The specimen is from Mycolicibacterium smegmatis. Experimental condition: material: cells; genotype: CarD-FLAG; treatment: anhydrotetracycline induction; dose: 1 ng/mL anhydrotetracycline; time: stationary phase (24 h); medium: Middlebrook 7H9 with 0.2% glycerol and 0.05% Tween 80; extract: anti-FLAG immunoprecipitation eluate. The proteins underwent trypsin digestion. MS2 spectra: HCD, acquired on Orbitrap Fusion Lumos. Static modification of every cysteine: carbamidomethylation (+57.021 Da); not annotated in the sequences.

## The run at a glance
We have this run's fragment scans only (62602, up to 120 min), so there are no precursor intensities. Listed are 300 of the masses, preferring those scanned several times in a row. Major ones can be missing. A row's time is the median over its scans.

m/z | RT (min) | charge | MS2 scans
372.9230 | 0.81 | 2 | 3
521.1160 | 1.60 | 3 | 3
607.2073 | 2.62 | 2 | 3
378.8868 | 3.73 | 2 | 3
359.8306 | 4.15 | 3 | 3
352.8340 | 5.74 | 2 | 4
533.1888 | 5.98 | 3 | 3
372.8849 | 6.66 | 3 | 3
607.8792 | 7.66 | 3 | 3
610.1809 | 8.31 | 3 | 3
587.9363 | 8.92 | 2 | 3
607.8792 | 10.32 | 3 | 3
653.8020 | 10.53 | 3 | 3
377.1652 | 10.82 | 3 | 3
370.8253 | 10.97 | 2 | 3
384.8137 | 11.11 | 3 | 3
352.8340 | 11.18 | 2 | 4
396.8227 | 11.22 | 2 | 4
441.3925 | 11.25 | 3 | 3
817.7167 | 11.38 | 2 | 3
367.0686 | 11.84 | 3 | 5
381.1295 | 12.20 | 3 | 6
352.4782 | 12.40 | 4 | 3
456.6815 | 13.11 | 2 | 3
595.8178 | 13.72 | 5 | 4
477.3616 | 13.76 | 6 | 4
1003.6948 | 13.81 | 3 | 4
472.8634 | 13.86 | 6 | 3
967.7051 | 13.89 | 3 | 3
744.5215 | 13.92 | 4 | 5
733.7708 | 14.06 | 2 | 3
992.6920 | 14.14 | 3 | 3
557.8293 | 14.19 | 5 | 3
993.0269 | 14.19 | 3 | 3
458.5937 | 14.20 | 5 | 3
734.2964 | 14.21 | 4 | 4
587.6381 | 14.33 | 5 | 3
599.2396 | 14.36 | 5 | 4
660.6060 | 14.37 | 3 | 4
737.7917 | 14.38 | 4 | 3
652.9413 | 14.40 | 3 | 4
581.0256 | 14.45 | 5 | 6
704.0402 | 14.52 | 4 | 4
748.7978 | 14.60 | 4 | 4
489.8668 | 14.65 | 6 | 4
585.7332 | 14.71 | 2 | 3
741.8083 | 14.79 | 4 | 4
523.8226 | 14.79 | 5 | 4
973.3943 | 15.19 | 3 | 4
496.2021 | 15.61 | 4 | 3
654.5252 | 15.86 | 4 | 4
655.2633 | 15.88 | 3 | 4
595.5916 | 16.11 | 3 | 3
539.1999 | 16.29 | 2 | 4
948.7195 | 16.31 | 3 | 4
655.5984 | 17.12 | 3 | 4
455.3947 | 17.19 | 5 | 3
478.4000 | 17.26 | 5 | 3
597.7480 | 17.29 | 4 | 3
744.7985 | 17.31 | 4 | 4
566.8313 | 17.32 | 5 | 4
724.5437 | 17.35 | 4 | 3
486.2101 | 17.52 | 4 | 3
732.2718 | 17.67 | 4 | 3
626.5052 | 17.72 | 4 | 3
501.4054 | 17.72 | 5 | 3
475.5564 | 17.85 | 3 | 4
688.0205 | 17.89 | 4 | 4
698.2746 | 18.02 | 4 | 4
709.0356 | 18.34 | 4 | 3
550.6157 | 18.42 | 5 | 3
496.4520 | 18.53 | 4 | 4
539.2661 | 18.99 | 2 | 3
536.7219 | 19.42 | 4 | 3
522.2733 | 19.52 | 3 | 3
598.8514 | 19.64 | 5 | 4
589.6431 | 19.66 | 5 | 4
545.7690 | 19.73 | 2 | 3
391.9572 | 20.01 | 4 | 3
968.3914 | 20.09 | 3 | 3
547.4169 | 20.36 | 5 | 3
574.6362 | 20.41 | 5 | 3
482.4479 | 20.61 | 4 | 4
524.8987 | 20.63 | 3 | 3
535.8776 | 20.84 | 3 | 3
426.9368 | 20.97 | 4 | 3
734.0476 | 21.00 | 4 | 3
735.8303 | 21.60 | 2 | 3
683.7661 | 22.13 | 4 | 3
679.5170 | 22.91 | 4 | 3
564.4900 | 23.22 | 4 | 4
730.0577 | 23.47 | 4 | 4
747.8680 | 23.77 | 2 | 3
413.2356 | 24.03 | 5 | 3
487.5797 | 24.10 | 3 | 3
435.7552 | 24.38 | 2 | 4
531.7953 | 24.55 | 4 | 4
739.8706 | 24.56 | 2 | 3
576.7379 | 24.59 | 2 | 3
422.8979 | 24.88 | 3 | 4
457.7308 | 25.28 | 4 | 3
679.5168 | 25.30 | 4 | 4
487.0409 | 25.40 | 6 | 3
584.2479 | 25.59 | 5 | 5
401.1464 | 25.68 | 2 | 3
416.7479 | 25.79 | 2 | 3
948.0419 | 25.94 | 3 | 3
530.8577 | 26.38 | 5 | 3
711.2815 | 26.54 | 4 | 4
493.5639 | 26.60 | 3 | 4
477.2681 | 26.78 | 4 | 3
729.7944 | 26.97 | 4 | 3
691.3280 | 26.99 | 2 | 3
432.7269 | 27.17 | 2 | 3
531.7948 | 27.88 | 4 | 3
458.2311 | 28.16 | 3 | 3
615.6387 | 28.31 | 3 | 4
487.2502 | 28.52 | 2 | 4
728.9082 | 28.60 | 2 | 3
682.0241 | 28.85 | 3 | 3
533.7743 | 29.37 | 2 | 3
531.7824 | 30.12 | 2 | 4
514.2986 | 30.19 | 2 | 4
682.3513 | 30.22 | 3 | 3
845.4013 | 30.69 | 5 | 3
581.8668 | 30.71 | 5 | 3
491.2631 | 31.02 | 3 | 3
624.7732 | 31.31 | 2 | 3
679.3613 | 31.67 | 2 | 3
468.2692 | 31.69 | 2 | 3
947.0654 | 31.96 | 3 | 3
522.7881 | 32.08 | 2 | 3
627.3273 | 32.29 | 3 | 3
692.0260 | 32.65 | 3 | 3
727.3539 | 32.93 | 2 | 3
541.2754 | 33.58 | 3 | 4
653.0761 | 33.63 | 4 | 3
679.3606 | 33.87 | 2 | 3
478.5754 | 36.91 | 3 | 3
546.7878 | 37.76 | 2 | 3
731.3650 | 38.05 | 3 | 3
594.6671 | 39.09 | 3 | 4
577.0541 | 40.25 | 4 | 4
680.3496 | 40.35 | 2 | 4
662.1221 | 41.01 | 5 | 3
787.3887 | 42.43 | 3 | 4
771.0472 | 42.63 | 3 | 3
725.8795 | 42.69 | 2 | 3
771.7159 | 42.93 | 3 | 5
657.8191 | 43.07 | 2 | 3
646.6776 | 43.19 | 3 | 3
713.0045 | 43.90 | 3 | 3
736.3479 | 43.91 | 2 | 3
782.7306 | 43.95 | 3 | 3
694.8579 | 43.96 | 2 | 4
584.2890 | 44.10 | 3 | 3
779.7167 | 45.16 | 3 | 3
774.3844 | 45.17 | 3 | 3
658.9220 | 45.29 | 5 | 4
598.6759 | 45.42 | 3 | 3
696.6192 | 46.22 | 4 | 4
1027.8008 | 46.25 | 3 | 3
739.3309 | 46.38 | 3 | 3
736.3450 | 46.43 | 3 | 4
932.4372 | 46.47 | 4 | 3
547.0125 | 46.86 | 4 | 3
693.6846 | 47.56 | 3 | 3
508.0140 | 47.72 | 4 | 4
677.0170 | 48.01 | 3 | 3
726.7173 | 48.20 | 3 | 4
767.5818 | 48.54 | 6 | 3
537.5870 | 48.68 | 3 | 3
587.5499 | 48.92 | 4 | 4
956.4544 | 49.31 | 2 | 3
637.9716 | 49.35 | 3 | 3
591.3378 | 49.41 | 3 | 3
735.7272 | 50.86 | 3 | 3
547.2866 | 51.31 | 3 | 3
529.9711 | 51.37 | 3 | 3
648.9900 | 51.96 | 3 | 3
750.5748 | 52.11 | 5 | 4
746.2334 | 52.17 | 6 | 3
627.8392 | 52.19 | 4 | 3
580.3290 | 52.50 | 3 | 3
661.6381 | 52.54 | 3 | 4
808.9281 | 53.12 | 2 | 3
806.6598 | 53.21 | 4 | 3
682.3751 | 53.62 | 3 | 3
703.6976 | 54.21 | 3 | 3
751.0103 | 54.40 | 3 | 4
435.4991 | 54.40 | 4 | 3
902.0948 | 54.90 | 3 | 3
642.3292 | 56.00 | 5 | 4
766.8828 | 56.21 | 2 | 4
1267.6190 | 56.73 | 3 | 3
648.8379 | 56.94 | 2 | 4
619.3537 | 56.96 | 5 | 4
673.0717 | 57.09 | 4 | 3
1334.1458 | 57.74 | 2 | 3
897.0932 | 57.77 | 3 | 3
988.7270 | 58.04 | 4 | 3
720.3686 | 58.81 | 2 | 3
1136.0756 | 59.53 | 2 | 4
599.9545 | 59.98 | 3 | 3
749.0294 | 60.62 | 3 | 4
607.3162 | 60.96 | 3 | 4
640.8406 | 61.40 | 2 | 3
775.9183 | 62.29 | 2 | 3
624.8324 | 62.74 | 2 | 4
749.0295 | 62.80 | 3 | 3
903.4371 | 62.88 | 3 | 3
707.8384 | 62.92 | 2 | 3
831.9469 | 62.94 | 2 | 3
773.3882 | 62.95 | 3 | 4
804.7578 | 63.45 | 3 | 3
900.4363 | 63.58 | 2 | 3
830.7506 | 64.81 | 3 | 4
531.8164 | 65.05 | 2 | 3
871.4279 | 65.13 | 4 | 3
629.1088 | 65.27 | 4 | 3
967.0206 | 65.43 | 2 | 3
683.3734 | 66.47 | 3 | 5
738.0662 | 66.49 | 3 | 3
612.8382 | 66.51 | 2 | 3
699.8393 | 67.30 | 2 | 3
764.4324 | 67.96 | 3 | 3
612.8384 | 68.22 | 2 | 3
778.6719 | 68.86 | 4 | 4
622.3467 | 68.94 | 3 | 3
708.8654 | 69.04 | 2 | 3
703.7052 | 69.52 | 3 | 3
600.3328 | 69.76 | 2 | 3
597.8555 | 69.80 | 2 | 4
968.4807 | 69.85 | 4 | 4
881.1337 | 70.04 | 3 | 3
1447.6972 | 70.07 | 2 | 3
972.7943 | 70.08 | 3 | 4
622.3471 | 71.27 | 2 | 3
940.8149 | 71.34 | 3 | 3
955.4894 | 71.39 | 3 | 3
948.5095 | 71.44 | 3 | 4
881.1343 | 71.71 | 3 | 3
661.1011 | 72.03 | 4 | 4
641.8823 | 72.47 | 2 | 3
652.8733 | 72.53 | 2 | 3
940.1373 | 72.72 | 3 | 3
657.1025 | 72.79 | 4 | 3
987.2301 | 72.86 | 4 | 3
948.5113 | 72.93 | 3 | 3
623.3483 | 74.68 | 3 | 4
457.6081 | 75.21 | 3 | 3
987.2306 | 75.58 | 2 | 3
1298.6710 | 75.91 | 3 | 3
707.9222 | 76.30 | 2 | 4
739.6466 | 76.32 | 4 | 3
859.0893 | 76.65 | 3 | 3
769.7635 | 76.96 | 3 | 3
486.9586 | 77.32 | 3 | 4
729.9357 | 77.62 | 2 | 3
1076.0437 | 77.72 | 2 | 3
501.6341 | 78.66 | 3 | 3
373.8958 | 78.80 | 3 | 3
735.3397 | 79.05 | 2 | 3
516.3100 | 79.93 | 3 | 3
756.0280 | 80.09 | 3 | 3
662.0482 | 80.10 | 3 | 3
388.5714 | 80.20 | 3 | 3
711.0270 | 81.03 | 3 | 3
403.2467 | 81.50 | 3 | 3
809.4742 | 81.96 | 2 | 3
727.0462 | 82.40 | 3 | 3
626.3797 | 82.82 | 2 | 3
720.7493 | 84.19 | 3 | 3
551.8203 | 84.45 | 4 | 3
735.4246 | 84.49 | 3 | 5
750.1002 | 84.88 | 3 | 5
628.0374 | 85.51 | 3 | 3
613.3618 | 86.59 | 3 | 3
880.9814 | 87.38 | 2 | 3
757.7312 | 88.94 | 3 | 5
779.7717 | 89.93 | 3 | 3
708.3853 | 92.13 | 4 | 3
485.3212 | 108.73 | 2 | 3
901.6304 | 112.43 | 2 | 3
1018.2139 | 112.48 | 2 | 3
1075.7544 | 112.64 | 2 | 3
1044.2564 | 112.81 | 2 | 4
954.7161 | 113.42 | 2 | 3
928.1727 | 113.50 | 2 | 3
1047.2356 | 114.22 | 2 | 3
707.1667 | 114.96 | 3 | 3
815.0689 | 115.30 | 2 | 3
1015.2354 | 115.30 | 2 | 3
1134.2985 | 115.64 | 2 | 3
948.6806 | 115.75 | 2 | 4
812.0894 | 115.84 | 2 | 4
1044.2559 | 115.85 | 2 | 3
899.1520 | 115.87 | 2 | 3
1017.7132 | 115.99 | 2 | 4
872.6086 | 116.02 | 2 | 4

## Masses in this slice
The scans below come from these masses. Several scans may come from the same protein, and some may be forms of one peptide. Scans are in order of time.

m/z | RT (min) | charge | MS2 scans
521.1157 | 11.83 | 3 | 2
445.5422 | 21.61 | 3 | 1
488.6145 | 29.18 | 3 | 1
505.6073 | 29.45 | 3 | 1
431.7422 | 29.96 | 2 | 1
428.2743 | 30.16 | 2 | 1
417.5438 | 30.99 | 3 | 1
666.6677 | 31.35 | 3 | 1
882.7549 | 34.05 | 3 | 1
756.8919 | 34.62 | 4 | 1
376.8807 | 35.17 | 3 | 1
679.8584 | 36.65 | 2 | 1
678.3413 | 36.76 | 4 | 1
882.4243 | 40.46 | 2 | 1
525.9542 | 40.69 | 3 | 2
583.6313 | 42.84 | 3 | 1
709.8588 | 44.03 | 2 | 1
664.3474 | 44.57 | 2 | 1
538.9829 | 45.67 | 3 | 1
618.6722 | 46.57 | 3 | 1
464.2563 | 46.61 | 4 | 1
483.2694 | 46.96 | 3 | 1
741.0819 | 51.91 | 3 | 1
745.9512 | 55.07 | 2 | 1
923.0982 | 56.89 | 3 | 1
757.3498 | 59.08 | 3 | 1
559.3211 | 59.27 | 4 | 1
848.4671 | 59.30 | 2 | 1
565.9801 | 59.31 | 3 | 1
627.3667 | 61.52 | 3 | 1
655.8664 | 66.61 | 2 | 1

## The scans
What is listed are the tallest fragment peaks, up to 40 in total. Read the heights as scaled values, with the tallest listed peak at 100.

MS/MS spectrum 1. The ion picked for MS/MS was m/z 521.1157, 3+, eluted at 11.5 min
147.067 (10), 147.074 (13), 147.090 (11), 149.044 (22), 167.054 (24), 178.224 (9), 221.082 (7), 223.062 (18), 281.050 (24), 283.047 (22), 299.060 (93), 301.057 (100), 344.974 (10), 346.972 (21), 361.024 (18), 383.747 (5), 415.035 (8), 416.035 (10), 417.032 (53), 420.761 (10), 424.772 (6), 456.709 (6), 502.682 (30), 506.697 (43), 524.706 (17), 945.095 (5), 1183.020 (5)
Peak assignments: none
Top hit: no peptide assigned

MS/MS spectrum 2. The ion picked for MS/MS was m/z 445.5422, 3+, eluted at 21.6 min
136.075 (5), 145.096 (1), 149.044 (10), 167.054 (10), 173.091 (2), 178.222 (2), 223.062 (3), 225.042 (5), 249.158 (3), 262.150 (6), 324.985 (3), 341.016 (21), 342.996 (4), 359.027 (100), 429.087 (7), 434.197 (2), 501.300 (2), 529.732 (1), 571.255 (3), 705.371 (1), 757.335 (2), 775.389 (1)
Peak assignments: {"262.150": "y2 +SR", "434.197": "y4 +GD", "571.255": "y5 +H", "757.335": "y6 +W", "529.732": "y9++ +TAE", "249.158": "a2", "136.075": "imm Y"}
Top hit: LYTAEWHGDSR 90%

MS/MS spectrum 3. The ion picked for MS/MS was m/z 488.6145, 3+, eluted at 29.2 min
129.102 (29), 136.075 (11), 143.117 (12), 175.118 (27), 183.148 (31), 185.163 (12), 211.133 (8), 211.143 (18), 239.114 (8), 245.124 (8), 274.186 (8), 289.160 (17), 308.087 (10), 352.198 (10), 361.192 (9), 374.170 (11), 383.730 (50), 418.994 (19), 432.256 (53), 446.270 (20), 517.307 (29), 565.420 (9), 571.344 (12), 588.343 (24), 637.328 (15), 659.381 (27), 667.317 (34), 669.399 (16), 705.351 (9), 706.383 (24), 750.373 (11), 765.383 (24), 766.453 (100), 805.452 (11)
Peak assignments: {"175.118": "y1 +R", "274.186": "y2 +V", "446.270": "y4 +TA", "517.307": "y5 +A", "588.343": "y6 +A", "659.381": "y7 +A", "239.114": "b2 +TH", "352.198": "b3 +L", "706.383": "b7", "805.452": "b8 +V"}
Top hit: THLVSPAVAAATAVR 99%

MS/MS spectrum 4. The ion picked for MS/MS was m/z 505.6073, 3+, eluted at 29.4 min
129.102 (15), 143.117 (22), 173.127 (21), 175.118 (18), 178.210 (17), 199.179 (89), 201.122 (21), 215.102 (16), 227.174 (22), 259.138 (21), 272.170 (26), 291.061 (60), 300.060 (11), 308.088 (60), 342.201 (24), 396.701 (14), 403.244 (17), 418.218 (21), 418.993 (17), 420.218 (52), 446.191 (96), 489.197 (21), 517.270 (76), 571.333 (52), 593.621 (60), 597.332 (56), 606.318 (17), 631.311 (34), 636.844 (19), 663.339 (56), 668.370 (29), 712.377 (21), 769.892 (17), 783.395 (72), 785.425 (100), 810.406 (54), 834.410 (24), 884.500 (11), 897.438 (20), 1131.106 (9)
Peak assignments: {"175.118": "y1 +R", "420.218": "y4 +SGT", "517.270": "y5 +P", "259.138": "y5++", "631.311": "y6 +N", "403.244": "b3 +RVF", "571.333": "b5 +PA", "785.425": "b7 +VD", "884.500": "b8 +V"}
Top hit: RVFPAVDVNPSGTR 99%
Apparently also in the isolation window: LLDAPVEPR, charge 2, m/z 505.29; its peaks: b2 227.174, y2 272.170, b3 342.201, y5 597.332, y6 668.370, y7 783.395

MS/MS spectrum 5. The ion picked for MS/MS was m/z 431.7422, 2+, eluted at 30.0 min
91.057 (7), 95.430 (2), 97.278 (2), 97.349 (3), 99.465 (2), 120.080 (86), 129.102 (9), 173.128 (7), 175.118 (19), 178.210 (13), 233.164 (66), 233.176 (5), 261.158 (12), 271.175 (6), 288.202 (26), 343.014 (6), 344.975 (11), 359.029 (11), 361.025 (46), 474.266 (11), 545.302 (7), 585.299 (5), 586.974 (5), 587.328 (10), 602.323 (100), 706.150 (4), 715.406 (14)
Peak assignments: {"175.118": "y1 +R", "288.202": "y2 +I", "474.266": "y4 +GE", "545.302": "y5 +A", "602.323": "y6 +G", "715.406": "y7 +L", "261.158": "b2 +FL", "271.175": "y2-NH3", "585.299": "y6-NH3", "233.164": "a2", "120.080": "imm F"}
Top hit: FLGAGEIR 99%

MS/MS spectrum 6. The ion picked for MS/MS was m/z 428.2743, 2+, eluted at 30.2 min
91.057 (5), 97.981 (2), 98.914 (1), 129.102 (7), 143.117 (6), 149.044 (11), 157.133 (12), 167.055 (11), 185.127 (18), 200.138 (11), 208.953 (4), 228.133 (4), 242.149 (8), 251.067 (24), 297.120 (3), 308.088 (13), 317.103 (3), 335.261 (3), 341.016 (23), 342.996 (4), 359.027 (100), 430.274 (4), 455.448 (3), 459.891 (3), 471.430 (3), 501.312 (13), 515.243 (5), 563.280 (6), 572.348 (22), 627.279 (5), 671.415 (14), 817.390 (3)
Peak assignments: {"430.274": "y4", "501.312": "y5 +A", "572.348": "y6 +A", "671.415": "y7 +V", "185.127": "b2 +LA", "157.133": "a2", "242.149": "internal AVA"}
Top hit: LAVAAALAR 99%

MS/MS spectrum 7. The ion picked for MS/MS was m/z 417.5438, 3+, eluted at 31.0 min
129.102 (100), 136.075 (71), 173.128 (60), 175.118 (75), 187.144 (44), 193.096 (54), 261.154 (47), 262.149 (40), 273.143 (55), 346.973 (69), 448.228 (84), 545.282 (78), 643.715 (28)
Peak assignments: {"175.118": "y1 +R", "262.149": "y2 +S", "448.228": "y3 +W", "545.282": "y4 +P", "273.143": "y4++", "193.096": "a2", "136.075": "imm Y"}
Top hit: GYKLDEPWSR 90%

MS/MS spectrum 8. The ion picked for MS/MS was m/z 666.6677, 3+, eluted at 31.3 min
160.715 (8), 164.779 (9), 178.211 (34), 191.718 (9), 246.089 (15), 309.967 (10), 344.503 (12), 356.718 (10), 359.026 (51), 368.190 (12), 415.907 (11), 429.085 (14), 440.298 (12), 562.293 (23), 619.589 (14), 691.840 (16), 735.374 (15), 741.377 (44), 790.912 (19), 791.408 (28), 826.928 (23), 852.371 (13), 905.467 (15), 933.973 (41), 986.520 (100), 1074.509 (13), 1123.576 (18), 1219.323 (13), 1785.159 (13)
Peak assignments: {"986.520": "y9", "1123.576": "y10 +H", "562.293": "y10++", "691.840": "y12++ +MQ", "741.377": "y13++ +V", "790.912": "y14++ +V", "905.467": "y17++ +GTA", "933.973": "y18++ +G", "246.089": "b3 +MGG", "791.408": "y14++ M+1"}
Top hit: MGGTAVVMQHPESQVLGTR 90%

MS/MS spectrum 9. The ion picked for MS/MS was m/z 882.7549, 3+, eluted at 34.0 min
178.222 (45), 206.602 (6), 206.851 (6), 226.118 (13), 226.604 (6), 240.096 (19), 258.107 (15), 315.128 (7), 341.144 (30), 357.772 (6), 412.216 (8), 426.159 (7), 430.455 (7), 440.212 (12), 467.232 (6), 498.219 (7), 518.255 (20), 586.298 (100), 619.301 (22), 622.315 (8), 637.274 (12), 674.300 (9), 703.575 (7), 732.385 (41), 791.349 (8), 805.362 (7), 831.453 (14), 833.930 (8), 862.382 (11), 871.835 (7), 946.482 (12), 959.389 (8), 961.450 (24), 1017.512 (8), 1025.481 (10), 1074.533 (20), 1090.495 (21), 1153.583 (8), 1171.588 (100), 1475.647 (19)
Peak assignments: {"518.255": "y5", "619.301": "y6 +T", "732.385": "y7 +L", "831.453": "y8 +V", "946.482": "y9 +D", "1017.512": "y10 +A", "1074.533": "y11 +G", "1171.588": "y12 +P", "586.298": "y12++", "226.118": "b3 +GPA", "791.349": "b8", "862.382": "b9 +A", "961.450": "b10 +V", "1090.495": "b11 +E", "674.300": "b13++ +QE", "1475.647": "b15 +GA", "1153.583": "y12-H2O", "240.096": "internal EQ-H2O", "258.107": "internal EQ", "315.128": "internal QEG", "341.144": "internal PGAD", "440.212": "internal PGADV", "637.274": "internal PMHAEA"}
Top hit: GPAPMHAEAVEQEGAPGADVLTGQADK 99%

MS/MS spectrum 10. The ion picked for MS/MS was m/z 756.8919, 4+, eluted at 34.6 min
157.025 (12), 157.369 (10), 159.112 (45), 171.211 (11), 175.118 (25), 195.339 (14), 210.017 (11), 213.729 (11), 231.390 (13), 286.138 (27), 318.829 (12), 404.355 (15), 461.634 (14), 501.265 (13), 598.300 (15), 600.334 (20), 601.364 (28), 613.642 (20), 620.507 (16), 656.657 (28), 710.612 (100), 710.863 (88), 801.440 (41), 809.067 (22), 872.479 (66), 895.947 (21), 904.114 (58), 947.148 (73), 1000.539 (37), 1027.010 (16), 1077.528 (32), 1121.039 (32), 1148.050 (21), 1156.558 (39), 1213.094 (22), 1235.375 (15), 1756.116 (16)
Peak assignments: {"175.118": "y1 +R", "601.364": "y5", "801.440": "y7 +AE", "872.479": "y8 +A", "1000.539": "y9 +Q", "895.947": "y16++", "1027.010": "y18++ +FD", "1077.528": "y19++ +T", "1121.039": "y20++ +S", "1156.558": "y21++ +A", "1213.094": "y22++ +I", "809.067": "y22+++", "904.114": "y25+++ +GEV", "501.265": "b5", "600.334": "b6 +V", "1148.050": "b22++", "159.112": "a2", "286.138": "internal GEV"}
Top hit: SVKGEVIASTFDRPPSDHTQAAELAIER 99%

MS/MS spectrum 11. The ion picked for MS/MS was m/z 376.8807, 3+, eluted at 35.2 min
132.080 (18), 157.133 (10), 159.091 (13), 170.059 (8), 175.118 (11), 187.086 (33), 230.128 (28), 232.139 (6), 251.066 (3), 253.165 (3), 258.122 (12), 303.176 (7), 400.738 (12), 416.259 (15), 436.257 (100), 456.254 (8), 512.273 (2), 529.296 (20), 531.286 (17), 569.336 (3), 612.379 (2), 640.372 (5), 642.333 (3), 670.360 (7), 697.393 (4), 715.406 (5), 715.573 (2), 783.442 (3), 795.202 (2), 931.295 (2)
Peak assignments: {"175.118": "y1 +R", "232.139": "y2 +G", "303.176": "y3 +A", "416.259": "y4 +L", "531.286": "y5 +D", "400.738": "y7++ +LR", "436.257": "y8++ +A", "529.296": "y9++ +W", "258.122": "b2 +AW", "670.360": "y6-NH3", "783.442": "y7-NH3", "230.128": "a2", "456.254": "internal ALRD", "159.091": "imm W"}
Top hit: AWALRDLAGR 99%

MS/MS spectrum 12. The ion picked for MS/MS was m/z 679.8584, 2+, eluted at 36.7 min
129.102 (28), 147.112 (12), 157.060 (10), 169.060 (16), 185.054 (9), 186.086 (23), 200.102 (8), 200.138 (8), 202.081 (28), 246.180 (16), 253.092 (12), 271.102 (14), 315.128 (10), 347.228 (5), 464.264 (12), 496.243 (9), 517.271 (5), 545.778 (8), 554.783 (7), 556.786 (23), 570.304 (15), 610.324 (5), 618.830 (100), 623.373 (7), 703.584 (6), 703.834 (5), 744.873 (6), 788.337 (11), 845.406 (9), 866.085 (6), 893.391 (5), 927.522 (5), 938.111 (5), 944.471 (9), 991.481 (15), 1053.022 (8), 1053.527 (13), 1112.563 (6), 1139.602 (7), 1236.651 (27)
Peak assignments: {"517.271": "y5", "845.406": "y8 +DVN", "944.471": "y9 +V", "1112.563": "y11 +PA", "556.786": "y11++"}
Top hit: VFPAVDVNPSGTR 90%

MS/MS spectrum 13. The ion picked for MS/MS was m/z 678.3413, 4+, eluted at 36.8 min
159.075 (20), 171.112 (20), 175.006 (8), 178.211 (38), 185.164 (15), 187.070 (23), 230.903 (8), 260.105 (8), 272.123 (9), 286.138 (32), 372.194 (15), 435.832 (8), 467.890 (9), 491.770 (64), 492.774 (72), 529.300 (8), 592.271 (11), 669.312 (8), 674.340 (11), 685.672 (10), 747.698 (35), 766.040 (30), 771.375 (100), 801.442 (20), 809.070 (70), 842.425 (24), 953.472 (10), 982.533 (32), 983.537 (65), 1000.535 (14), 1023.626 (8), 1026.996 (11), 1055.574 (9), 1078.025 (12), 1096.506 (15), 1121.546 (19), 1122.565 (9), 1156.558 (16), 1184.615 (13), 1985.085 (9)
Compared with scan 10, this peptide measures about 314.20 Da lighter. The peaks in common include that scan's y7, y9, y18++, y21++ and y22+++. Shifted by that mass: scan 10's b6 to 286.138 (b3 here).
Peak assignments: {"801.442": "y7", "1000.535": "y9 +QA", "953.472": "y17++", "1026.996": "y18++ +F", "747.698": "y20+++ +ST", "1156.558": "y21++ +A", "771.375": "y21+++", "809.070": "y22+++ +I", "187.070": "b2 +GE", "286.138": "b3 +V", "982.533": "y9-H2O", "491.770": "y9-H2O++", "159.075": "a2", "272.123": "internal AAE"}
Top hit: GEVIASTFDRPPSDHTQAAELAIER 90%

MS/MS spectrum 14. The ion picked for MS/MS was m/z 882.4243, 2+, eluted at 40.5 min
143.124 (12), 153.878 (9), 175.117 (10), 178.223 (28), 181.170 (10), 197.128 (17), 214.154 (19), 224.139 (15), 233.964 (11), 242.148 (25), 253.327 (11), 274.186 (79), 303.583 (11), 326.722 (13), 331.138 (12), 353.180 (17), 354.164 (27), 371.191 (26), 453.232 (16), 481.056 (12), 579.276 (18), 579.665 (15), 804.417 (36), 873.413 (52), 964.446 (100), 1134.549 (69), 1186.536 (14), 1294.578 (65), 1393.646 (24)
Peak assignments: {"175.117": "y1 +R", "274.186": "y2 +V", "804.417": "y8", "964.446": "y9 +C", "1134.549": "y11 +GI", "1294.578": "y12 +C", "1393.646": "y13 +V", "242.148": "b2 +QL", "371.191": "b3 +E", "224.139": "b2-H2O", "353.180": "b3-H2O", "354.164": "b3-NH3", "453.232": "b4-NH3", "214.154": "a2", "873.413": "prec-H2O++"}
Top hit: QLEVCGICGTTVGDVR 99%

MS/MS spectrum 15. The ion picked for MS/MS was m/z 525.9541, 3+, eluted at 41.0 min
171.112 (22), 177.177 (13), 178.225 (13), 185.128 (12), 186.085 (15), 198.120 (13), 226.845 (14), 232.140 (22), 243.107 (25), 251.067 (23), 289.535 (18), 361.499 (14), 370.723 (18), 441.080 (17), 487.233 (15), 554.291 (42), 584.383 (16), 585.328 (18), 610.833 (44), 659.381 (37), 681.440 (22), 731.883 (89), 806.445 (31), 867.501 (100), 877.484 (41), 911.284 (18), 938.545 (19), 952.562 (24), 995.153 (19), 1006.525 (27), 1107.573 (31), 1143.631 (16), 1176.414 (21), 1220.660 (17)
Peak assignments: {"232.140": "y2 +GR", "659.381": "y6", "806.445": "y7 +F", "877.484": "y8 +A", "1006.525": "y9 +E", "1107.573": "y10 +T", "554.291": "y10++", "1220.660": "y11 +L", "610.833": "y11++", "731.883": "y14++ +GGQ", "171.112": "b2 +IG", "186.085": "internal GQ", "243.107": "internal GGQ"}
Top hit: IGGQLTEAFADKLGR 99%

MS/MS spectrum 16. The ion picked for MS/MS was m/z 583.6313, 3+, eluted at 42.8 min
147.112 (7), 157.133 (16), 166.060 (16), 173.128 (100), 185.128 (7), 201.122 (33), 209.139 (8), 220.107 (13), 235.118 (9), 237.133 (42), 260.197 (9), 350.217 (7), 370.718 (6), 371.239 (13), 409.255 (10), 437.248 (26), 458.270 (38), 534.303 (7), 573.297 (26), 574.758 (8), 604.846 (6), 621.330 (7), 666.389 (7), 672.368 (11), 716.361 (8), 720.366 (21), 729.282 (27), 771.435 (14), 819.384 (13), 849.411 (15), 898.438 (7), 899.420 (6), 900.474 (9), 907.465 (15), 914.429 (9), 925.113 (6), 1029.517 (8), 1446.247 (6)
Peak assignments: {"371.239": "y3 +PVR", "458.270": "y4 +S", "573.297": "y5 +D", "720.366": "y6 +F", "849.411": "y7 +E", "185.128": "b2 +AL", "672.368": "b6", "771.435": "b7 +V", "900.474": "b8 +E", "1029.517": "b9 +E", "716.361": "y12-H2O++", "157.133": "a2"}
Top hit: ALDKPFVEEFDSPVR 99%

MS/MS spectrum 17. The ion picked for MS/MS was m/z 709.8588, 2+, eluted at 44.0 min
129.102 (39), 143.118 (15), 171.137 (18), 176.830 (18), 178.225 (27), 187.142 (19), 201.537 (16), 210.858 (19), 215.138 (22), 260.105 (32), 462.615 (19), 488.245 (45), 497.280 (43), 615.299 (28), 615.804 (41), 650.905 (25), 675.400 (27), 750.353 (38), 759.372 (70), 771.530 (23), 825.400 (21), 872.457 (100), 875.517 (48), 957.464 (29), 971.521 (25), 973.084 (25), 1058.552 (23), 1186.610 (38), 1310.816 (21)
Peak assignments: {"497.280": "y5", "759.372": "y7 +FD", "872.457": "y8 +L", "971.521": "y9 +V", "1058.552": "y10 +S", "1186.610": "y12 +GA"}
Top hit: MTGASVLFDAPGPR 90%

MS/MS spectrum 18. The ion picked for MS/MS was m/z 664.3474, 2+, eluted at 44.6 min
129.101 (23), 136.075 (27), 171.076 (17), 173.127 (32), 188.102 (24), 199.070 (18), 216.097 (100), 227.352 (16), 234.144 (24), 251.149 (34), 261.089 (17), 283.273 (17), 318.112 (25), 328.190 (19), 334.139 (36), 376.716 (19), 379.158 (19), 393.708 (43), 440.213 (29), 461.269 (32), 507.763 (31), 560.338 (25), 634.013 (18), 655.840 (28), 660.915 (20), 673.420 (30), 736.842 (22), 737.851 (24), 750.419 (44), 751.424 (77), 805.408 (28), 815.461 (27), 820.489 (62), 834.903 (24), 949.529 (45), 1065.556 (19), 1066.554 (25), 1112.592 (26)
Peak assignments: {"234.144": "y2 +SK", "461.269": "y4 +QV", "560.338": "y5 +V", "673.420": "y6 +L", "820.489": "y7 +F", "949.529": "y8 +E", "1112.592": "y9 +Y", "216.097": "b2 +TN", "379.158": "b3 +Y", "129.101": "y1-H2O", "199.070": "b2-NH3", "188.102": "a2", "136.075": "imm Y"}
Top hit: TNYEFLVQVSK 99%

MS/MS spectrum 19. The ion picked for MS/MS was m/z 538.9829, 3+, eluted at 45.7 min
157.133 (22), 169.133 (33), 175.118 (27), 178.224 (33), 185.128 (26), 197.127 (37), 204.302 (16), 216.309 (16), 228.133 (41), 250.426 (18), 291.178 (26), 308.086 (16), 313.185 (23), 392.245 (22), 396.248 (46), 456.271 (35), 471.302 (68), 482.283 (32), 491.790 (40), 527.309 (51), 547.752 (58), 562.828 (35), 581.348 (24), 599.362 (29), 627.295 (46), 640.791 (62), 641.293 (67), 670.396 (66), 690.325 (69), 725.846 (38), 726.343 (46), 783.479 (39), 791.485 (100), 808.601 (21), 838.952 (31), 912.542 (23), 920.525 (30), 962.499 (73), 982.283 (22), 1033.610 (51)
Peak assignments: {"175.118": "y1 +R", "482.283": "y4 +AVH", "581.348": "y5 +V", "291.178": "y5++", "791.485": "y7 +PL", "396.248": "y7++", "920.525": "y8 +E", "1033.610": "y9 +L"}
Top hit: SAINPVLEPLVAVHR 90%
Apparently also in the isolation window: ALSHFGEHSAGWVALAAAGALAQPAKR, charge 5, m/z 538.29; its peaks: b2 185.128, y4 471.302, y5 599.362, y6 670.396, y7 783.479

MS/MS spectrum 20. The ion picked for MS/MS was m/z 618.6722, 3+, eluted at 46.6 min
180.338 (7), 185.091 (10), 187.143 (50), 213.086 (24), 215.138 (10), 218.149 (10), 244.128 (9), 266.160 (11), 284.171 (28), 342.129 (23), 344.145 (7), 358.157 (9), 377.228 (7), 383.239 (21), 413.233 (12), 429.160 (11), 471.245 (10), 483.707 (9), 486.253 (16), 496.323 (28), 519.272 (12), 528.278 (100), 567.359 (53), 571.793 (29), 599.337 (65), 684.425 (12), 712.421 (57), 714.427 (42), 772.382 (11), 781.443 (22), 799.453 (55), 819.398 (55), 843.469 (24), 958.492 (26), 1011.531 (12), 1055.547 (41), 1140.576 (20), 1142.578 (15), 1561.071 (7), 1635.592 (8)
Peak assignments: {"284.171": "y2 +HK", "383.239": "y3 +V", "496.323": "y4 +I", "567.359": "y5 +A", "714.427": "y6 +F", "843.469": "y7 +E", "958.492": "y8 +D", "1055.547": "y9 +P", "528.278": "y9++", "1142.578": "y10 +S", "571.793": "y10++", "244.128": "b2 +KD", "486.253": "b4 +EL", "599.337": "b5 +L", "712.421": "b6 +L", "799.453": "b7 +S", "1011.531": "b9 +PD", "1140.576": "b10 +E", "266.160": "y2-H2O", "413.233": "y7-H2O++", "519.272": "y9-H2O++", "781.443": "b7-H2O", "684.425": "a6", "185.091": "internal SP", "213.086": "internal PD", "342.129": "internal PDE", "358.157": "internal DEL", "429.160": "internal SPDE", "471.245": "internal DELL"}
Top hit: KDELLLSPDEFAIVHK 99%

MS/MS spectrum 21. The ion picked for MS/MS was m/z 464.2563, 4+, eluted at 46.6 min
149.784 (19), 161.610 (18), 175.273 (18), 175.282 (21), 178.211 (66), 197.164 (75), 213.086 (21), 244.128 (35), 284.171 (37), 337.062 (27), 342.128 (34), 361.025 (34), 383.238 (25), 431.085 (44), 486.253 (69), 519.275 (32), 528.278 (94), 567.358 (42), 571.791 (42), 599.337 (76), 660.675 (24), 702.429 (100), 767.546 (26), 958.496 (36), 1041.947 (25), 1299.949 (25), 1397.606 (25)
The same neutral mass as scan 20, at another charge and at about the same time. Recurring here: scan 20's b4, b5, y2, y3, y5, y8, y9++ and y10++.
Peak assignments: {"284.171": "y2 +HK", "383.238": "y3 +V", "567.358": "y5 +AI", "958.496": "y8 +DEF", "528.278": "y9++ +P", "571.791": "y10++ +S", "244.128": "b2 +KD", "486.253": "b4 +EL", "599.337": "b5 +L", "519.275": "y9-H2O++", "213.086": "internal PD", "342.128": "internal PDE"}
Top hit: KDELLLSPDEFAIVHK 99%

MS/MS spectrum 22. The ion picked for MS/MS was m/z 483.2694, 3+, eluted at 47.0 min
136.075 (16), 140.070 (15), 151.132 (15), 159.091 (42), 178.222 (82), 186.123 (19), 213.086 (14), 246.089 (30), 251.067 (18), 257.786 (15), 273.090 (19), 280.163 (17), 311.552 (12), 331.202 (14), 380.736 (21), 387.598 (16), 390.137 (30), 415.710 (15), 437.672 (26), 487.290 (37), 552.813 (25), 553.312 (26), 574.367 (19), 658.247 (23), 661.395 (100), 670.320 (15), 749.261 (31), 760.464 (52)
Peak assignments: {"574.367": "y5", "661.395": "y6 +S", "331.202": "y6++", "760.464": "y7 +V", "380.736": "y7++", "487.290": "y9++ +NV", "552.813": "y10++ +M", "213.086": "b2-H2O", "670.320": "b6-H2O", "553.312": "y10++ M+1"}
Top hit: ETLMNVVSGLTKR 90%

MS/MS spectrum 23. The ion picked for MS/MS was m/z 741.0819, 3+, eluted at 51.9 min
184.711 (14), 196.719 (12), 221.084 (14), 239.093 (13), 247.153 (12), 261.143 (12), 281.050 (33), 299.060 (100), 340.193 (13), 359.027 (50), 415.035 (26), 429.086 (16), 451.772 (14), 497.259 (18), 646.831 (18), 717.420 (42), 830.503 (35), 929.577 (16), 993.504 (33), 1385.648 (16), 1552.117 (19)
Peak assignments: {"717.420": "y6", "830.503": "y7 +L", "929.577": "y8 +V", "993.504": "b12", "497.259": "b12++", "646.831": "b15++ +VEA"}
Top hit: AALGHSLGSAGAVEAVLTVQTLR 60% or another sequence or form 40%

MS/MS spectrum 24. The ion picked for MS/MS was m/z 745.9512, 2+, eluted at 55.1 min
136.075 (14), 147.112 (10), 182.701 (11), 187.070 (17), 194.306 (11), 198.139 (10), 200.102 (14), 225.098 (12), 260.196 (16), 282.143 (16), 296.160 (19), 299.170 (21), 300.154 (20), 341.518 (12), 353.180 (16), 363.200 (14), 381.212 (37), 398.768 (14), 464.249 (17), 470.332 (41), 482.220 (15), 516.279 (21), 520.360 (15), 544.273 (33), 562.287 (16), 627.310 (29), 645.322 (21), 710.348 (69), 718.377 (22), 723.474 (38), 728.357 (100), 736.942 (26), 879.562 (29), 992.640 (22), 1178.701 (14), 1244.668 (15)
Peak assignments: {"147.112": "y1 +K", "260.196": "y2 +L", "470.332": "y4 +PI", "723.474": "y7 +GPV", "879.562": "y9 +GV", "992.640": "y10 +L", "1178.701": "y12 +GE", "200.102": "b2 +QA", "296.160": "b3-NH3", "353.180": "b4-NH3", "482.220": "b5-NH3", "736.942": "prec-H2O++", "282.143": "internal LGE-H2O", "300.154": "internal LGE"}
Top hit: QALGELGVGPVPILK 99%

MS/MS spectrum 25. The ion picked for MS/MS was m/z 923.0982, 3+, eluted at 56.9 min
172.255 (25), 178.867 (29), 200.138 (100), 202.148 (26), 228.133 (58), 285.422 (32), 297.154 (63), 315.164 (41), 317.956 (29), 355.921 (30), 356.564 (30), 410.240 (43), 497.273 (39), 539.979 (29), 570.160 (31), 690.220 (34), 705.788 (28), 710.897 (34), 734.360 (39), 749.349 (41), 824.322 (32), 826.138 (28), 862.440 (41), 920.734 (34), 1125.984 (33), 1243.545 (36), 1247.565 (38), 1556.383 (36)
Peak assignments: none
Top hit: no peptide assigned

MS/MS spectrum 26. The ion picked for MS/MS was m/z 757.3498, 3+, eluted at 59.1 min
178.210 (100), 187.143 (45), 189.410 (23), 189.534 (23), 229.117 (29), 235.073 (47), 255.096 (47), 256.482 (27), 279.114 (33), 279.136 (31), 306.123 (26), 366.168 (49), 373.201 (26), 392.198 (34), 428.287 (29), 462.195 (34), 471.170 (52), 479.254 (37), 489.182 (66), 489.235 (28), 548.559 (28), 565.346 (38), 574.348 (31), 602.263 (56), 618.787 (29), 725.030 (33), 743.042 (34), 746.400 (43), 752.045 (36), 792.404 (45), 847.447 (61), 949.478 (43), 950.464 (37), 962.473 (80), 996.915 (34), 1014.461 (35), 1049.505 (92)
Peak assignments: {"574.348": "y6", "746.400": "y8 +GD", "847.447": "y9 +T", "962.473": "y10 +D", "1049.505": "y11 +S", "489.182": "b4", "602.263": "b5 +L", "255.096": "b2-H2O", "471.170": "b4-H2O"}
Top hit: [+42.0106]-TETDLFTADNASDTGDLSGAVK 90%

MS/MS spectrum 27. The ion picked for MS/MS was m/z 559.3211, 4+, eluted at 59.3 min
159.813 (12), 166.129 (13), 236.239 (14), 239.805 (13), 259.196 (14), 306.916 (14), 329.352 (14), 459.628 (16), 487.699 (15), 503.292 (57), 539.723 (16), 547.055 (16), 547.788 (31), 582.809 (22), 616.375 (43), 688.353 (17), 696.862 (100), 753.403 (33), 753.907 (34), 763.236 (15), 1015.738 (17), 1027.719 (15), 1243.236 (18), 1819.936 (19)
Peak assignments: {"503.292": "y4", "616.375": "y5 +I", "582.809": "b11++", "696.862": "b13++ +ID", "753.403": "b14++ +L", "688.353": "b13-NH3++", "753.907": "b14++ M+1"}
Top hit: RVLSGLDSHQAIDLLISQLR 90%

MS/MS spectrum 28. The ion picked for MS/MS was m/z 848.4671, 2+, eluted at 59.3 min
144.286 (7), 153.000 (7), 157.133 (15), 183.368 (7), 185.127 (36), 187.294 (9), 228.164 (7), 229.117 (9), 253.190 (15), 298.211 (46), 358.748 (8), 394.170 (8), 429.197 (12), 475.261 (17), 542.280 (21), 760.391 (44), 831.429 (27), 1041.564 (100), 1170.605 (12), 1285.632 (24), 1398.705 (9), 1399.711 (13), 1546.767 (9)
Peak assignments: {"475.261": "y5", "760.391": "y8 +GLD", "831.429": "y9 +A", "1041.564": "y11 +PL", "1170.605": "y12 +E", "1285.632": "y13 +D", "1398.705": "y14 +L", "185.127": "b2 +AL", "298.211": "b3 +I", "157.133": "a2", "229.117": "internal LD", "1399.711": "y14 M+1"}
Top hit: ALILDEPLAGLDAASAR 99%

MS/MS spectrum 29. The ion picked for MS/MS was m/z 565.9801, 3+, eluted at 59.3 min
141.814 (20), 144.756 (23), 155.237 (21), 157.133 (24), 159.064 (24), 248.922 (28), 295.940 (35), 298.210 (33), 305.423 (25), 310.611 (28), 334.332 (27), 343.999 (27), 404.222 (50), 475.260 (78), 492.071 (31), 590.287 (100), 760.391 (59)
The same neutral mass as scan 28, in a different charge state and at about the same time. The peaks in common include scan 28's b3, y5 and y8.
Peak assignments: {"404.222": "y4", "475.260": "y5 +A", "590.287": "y6 +D", "760.391": "y8 +GL", "298.210": "b3 +ALI", "157.133": "a2"}
Top hit: ALILDEPLAGLDAASAR 90%

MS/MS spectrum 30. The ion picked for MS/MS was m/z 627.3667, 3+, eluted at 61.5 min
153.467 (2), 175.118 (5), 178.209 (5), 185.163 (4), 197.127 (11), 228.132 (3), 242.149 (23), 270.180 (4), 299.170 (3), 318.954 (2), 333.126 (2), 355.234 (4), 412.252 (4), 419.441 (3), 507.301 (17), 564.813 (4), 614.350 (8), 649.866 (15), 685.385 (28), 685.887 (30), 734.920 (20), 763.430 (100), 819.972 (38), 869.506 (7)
Peak assignments: {"175.118": "y1 +R", "507.301": "y9++", "564.813": "y10++ +D", "614.350": "y11++ +V", "649.866": "y12++ +A", "685.385": "y13++ +A", "734.920": "y14++ +V", "763.430": "y15++ +G", "819.972": "y16++ +I", "869.506": "y17++ +V", "242.149": "b3 +AAV", "355.234": "b4 +I", "412.252": "b5 +G", "228.132": "internal GVA", "270.180": "internal VIG", "299.170": "internal GVAA", "685.887": "y13++ M+1"}
Top hit: AAVIGVAAVDAGLRAWALR 99%

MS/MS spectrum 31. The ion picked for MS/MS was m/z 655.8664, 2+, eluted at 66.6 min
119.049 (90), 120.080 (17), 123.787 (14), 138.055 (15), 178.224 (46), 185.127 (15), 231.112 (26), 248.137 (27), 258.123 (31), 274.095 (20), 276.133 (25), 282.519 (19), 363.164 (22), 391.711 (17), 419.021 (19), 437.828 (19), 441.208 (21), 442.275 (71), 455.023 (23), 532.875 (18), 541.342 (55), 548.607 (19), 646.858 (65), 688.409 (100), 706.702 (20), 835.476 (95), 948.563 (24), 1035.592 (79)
Peak assignments: {"442.275": "y4", "541.342": "y5 +V", "688.409": "y6 +F", "835.476": "y7 +F", "948.563": "y8 +L", "1035.592": "y9 +S", "276.133": "b2 +QF", "363.164": "b3 +S", "258.123": "b2-H2O", "248.137": "a2", "646.858": "prec-H2O++", "120.080": "imm F"}
Top hit: QFSLFFVPVAR 99%

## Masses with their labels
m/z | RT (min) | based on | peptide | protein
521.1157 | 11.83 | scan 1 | unknown | -
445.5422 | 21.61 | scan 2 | LYTAEWHGDSR | Amidohydrolase 2 (I7FZ73)
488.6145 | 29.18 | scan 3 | THLVSPAVAAATAVR | leuC
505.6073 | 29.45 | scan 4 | RVFPAVDVNPSGTR | rho
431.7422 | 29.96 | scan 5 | FLGAGEIR | Zinc-ribbon 15 domain-containing protein (I7FVN0)
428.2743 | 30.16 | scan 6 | LAVAAALAR | Transmembrane ATP-binding protein ABC transporter (I7FHG3)
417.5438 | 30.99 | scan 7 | GYKLDEPWSR | Amidohydrolase 2 (I7FZ73)
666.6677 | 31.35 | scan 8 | MGGTAVVMQHPESQVLGTR | Transmembrane ATP-binding protein ABC transporter (I7FHG3)
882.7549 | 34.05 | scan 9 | GPAPMHAEAVEQEGAPGADVLTGQADK | Glutamate transporter permease protein GluD (A0QVX1)
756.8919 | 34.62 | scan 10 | SVKGEVIASTFDRPPSDHTQAAELAIER | rho
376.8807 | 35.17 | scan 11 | AWALRDLAGR | DUF5652 domain-containing protein (I7G386)
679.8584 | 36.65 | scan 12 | VFPAVDVNPSGTR | rho
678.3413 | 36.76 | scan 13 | GEVIASTFDRPPSDHTQAAELAIER | rho
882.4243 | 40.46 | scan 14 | QLEVCGICGTTVGDVR | Zinc-ribbon 15 domain-containing protein (I7FVN0)
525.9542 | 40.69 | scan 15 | IGGQLTEAFADKLGR | 3-oxoacyl-[acyl-carrier-protein] synthase 2 (A0QRQ7)
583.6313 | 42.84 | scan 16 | ALDKPFVEEFDSPVR | 3-oxoacyl-[acyl-carrier-protein] synthase 2 (A0QRQ7)
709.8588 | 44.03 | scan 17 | MTGASVLFDAPGPR | Glutamate transporter permease protein GluD (A0QVX1)
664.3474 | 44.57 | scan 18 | TNYEFLVQVSK | rho
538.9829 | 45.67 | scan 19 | SAINPVLEPLVAVHR | relA
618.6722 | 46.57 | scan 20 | KDELLLSPDEFAIVHK | rho
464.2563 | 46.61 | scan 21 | KDELLLSPDEFAIVHK | rho
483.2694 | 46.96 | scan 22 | ETLMNVVSGLTKR | Transmembrane ATP-binding protein ABC transporter (I7FHG3)
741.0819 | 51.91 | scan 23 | AALGHSLGSAGAVEAVLTVQTLR (uncertain) | 3-oxoacyl-[acyl-carrier-protein] synthase 2 (A0QRQ7), if the peptide is right
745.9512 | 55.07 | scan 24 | QALGELGVGPVPILK | 4-phosphopantetheinyl transferase (I7FJX6)
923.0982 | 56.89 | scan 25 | unknown | -
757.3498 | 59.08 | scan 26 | [+42.0106]-TETDLFTADNASDTGDLSGAVK | rho
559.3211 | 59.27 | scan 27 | RVLSGLDSHQAIDLLISQLR | rho
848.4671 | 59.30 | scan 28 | ALILDEPLAGLDAASAR | Transmembrane ATP-binding protein ABC transporter (I7FHG3)
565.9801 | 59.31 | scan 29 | ALILDEPLAGLDAASAR | Transmembrane ATP-binding protein ABC transporter (I7FHG3)
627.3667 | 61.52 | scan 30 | AAVIGVAAVDAGLRAWALR | DUF5652 domain-containing protein (I7G386)
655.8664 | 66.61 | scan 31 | QFSLFFVPVAR | Zinc-ribbon 15 domain-containing protein (I7FVN0)

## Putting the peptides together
- Scans 2 and 7: 2 peptides of Amidohydrolase 2 (MSMEI_1931, I7FZ73). These scans cover residues 142-162 of its 347 residues.
- Scans 4, 10, 12, 13, 18, 20, 21, 26 and 27: 8 peptides of Transcription termination factor Rho (rho, I7G6F1). These scans cover residues 23-44, 480-507, 611-640, 643-662 and 666-676 of its 685 residues.
- Scans 5, 14 and 31: 3 peptides of Zinc-ribbon 15 domain-containing protein (MSMEI_6567, I7FVN0). These scans cover residues 17-24, 43-53 and 58-73 of its 73 residues.
- Scans 6, 8, 22, 28 and 29: 4 peptides of Transmembrane ATP-binding protein ABC transporter (MSMEI_4360, I7FHG3). These scans cover residues 334-352, 397-405, 425-437 and 644-660 of its 713 residues.
- Scans 9 and 17: 2 peptides of Glutamate transporter permease protein GluD (MSMEG_2725, A0QVX1). These scans cover residues 1-14 and 273-299 of its 299 residues.
- Scans 11 and 30: 2 peptides of DUF5652 domain-containing protein (MSMEI_1160, I7G386). These scans cover residues 14-37 of its 73 residues.
- Scans 15 and 16: 2 peptides of 3-oxoacyl-[acyl-carrier-protein] synthase 2 (MSMEG_1204, A0QRQ7). These scans cover residues 44-73 of its 416 residues. Scan 23 may belong here too.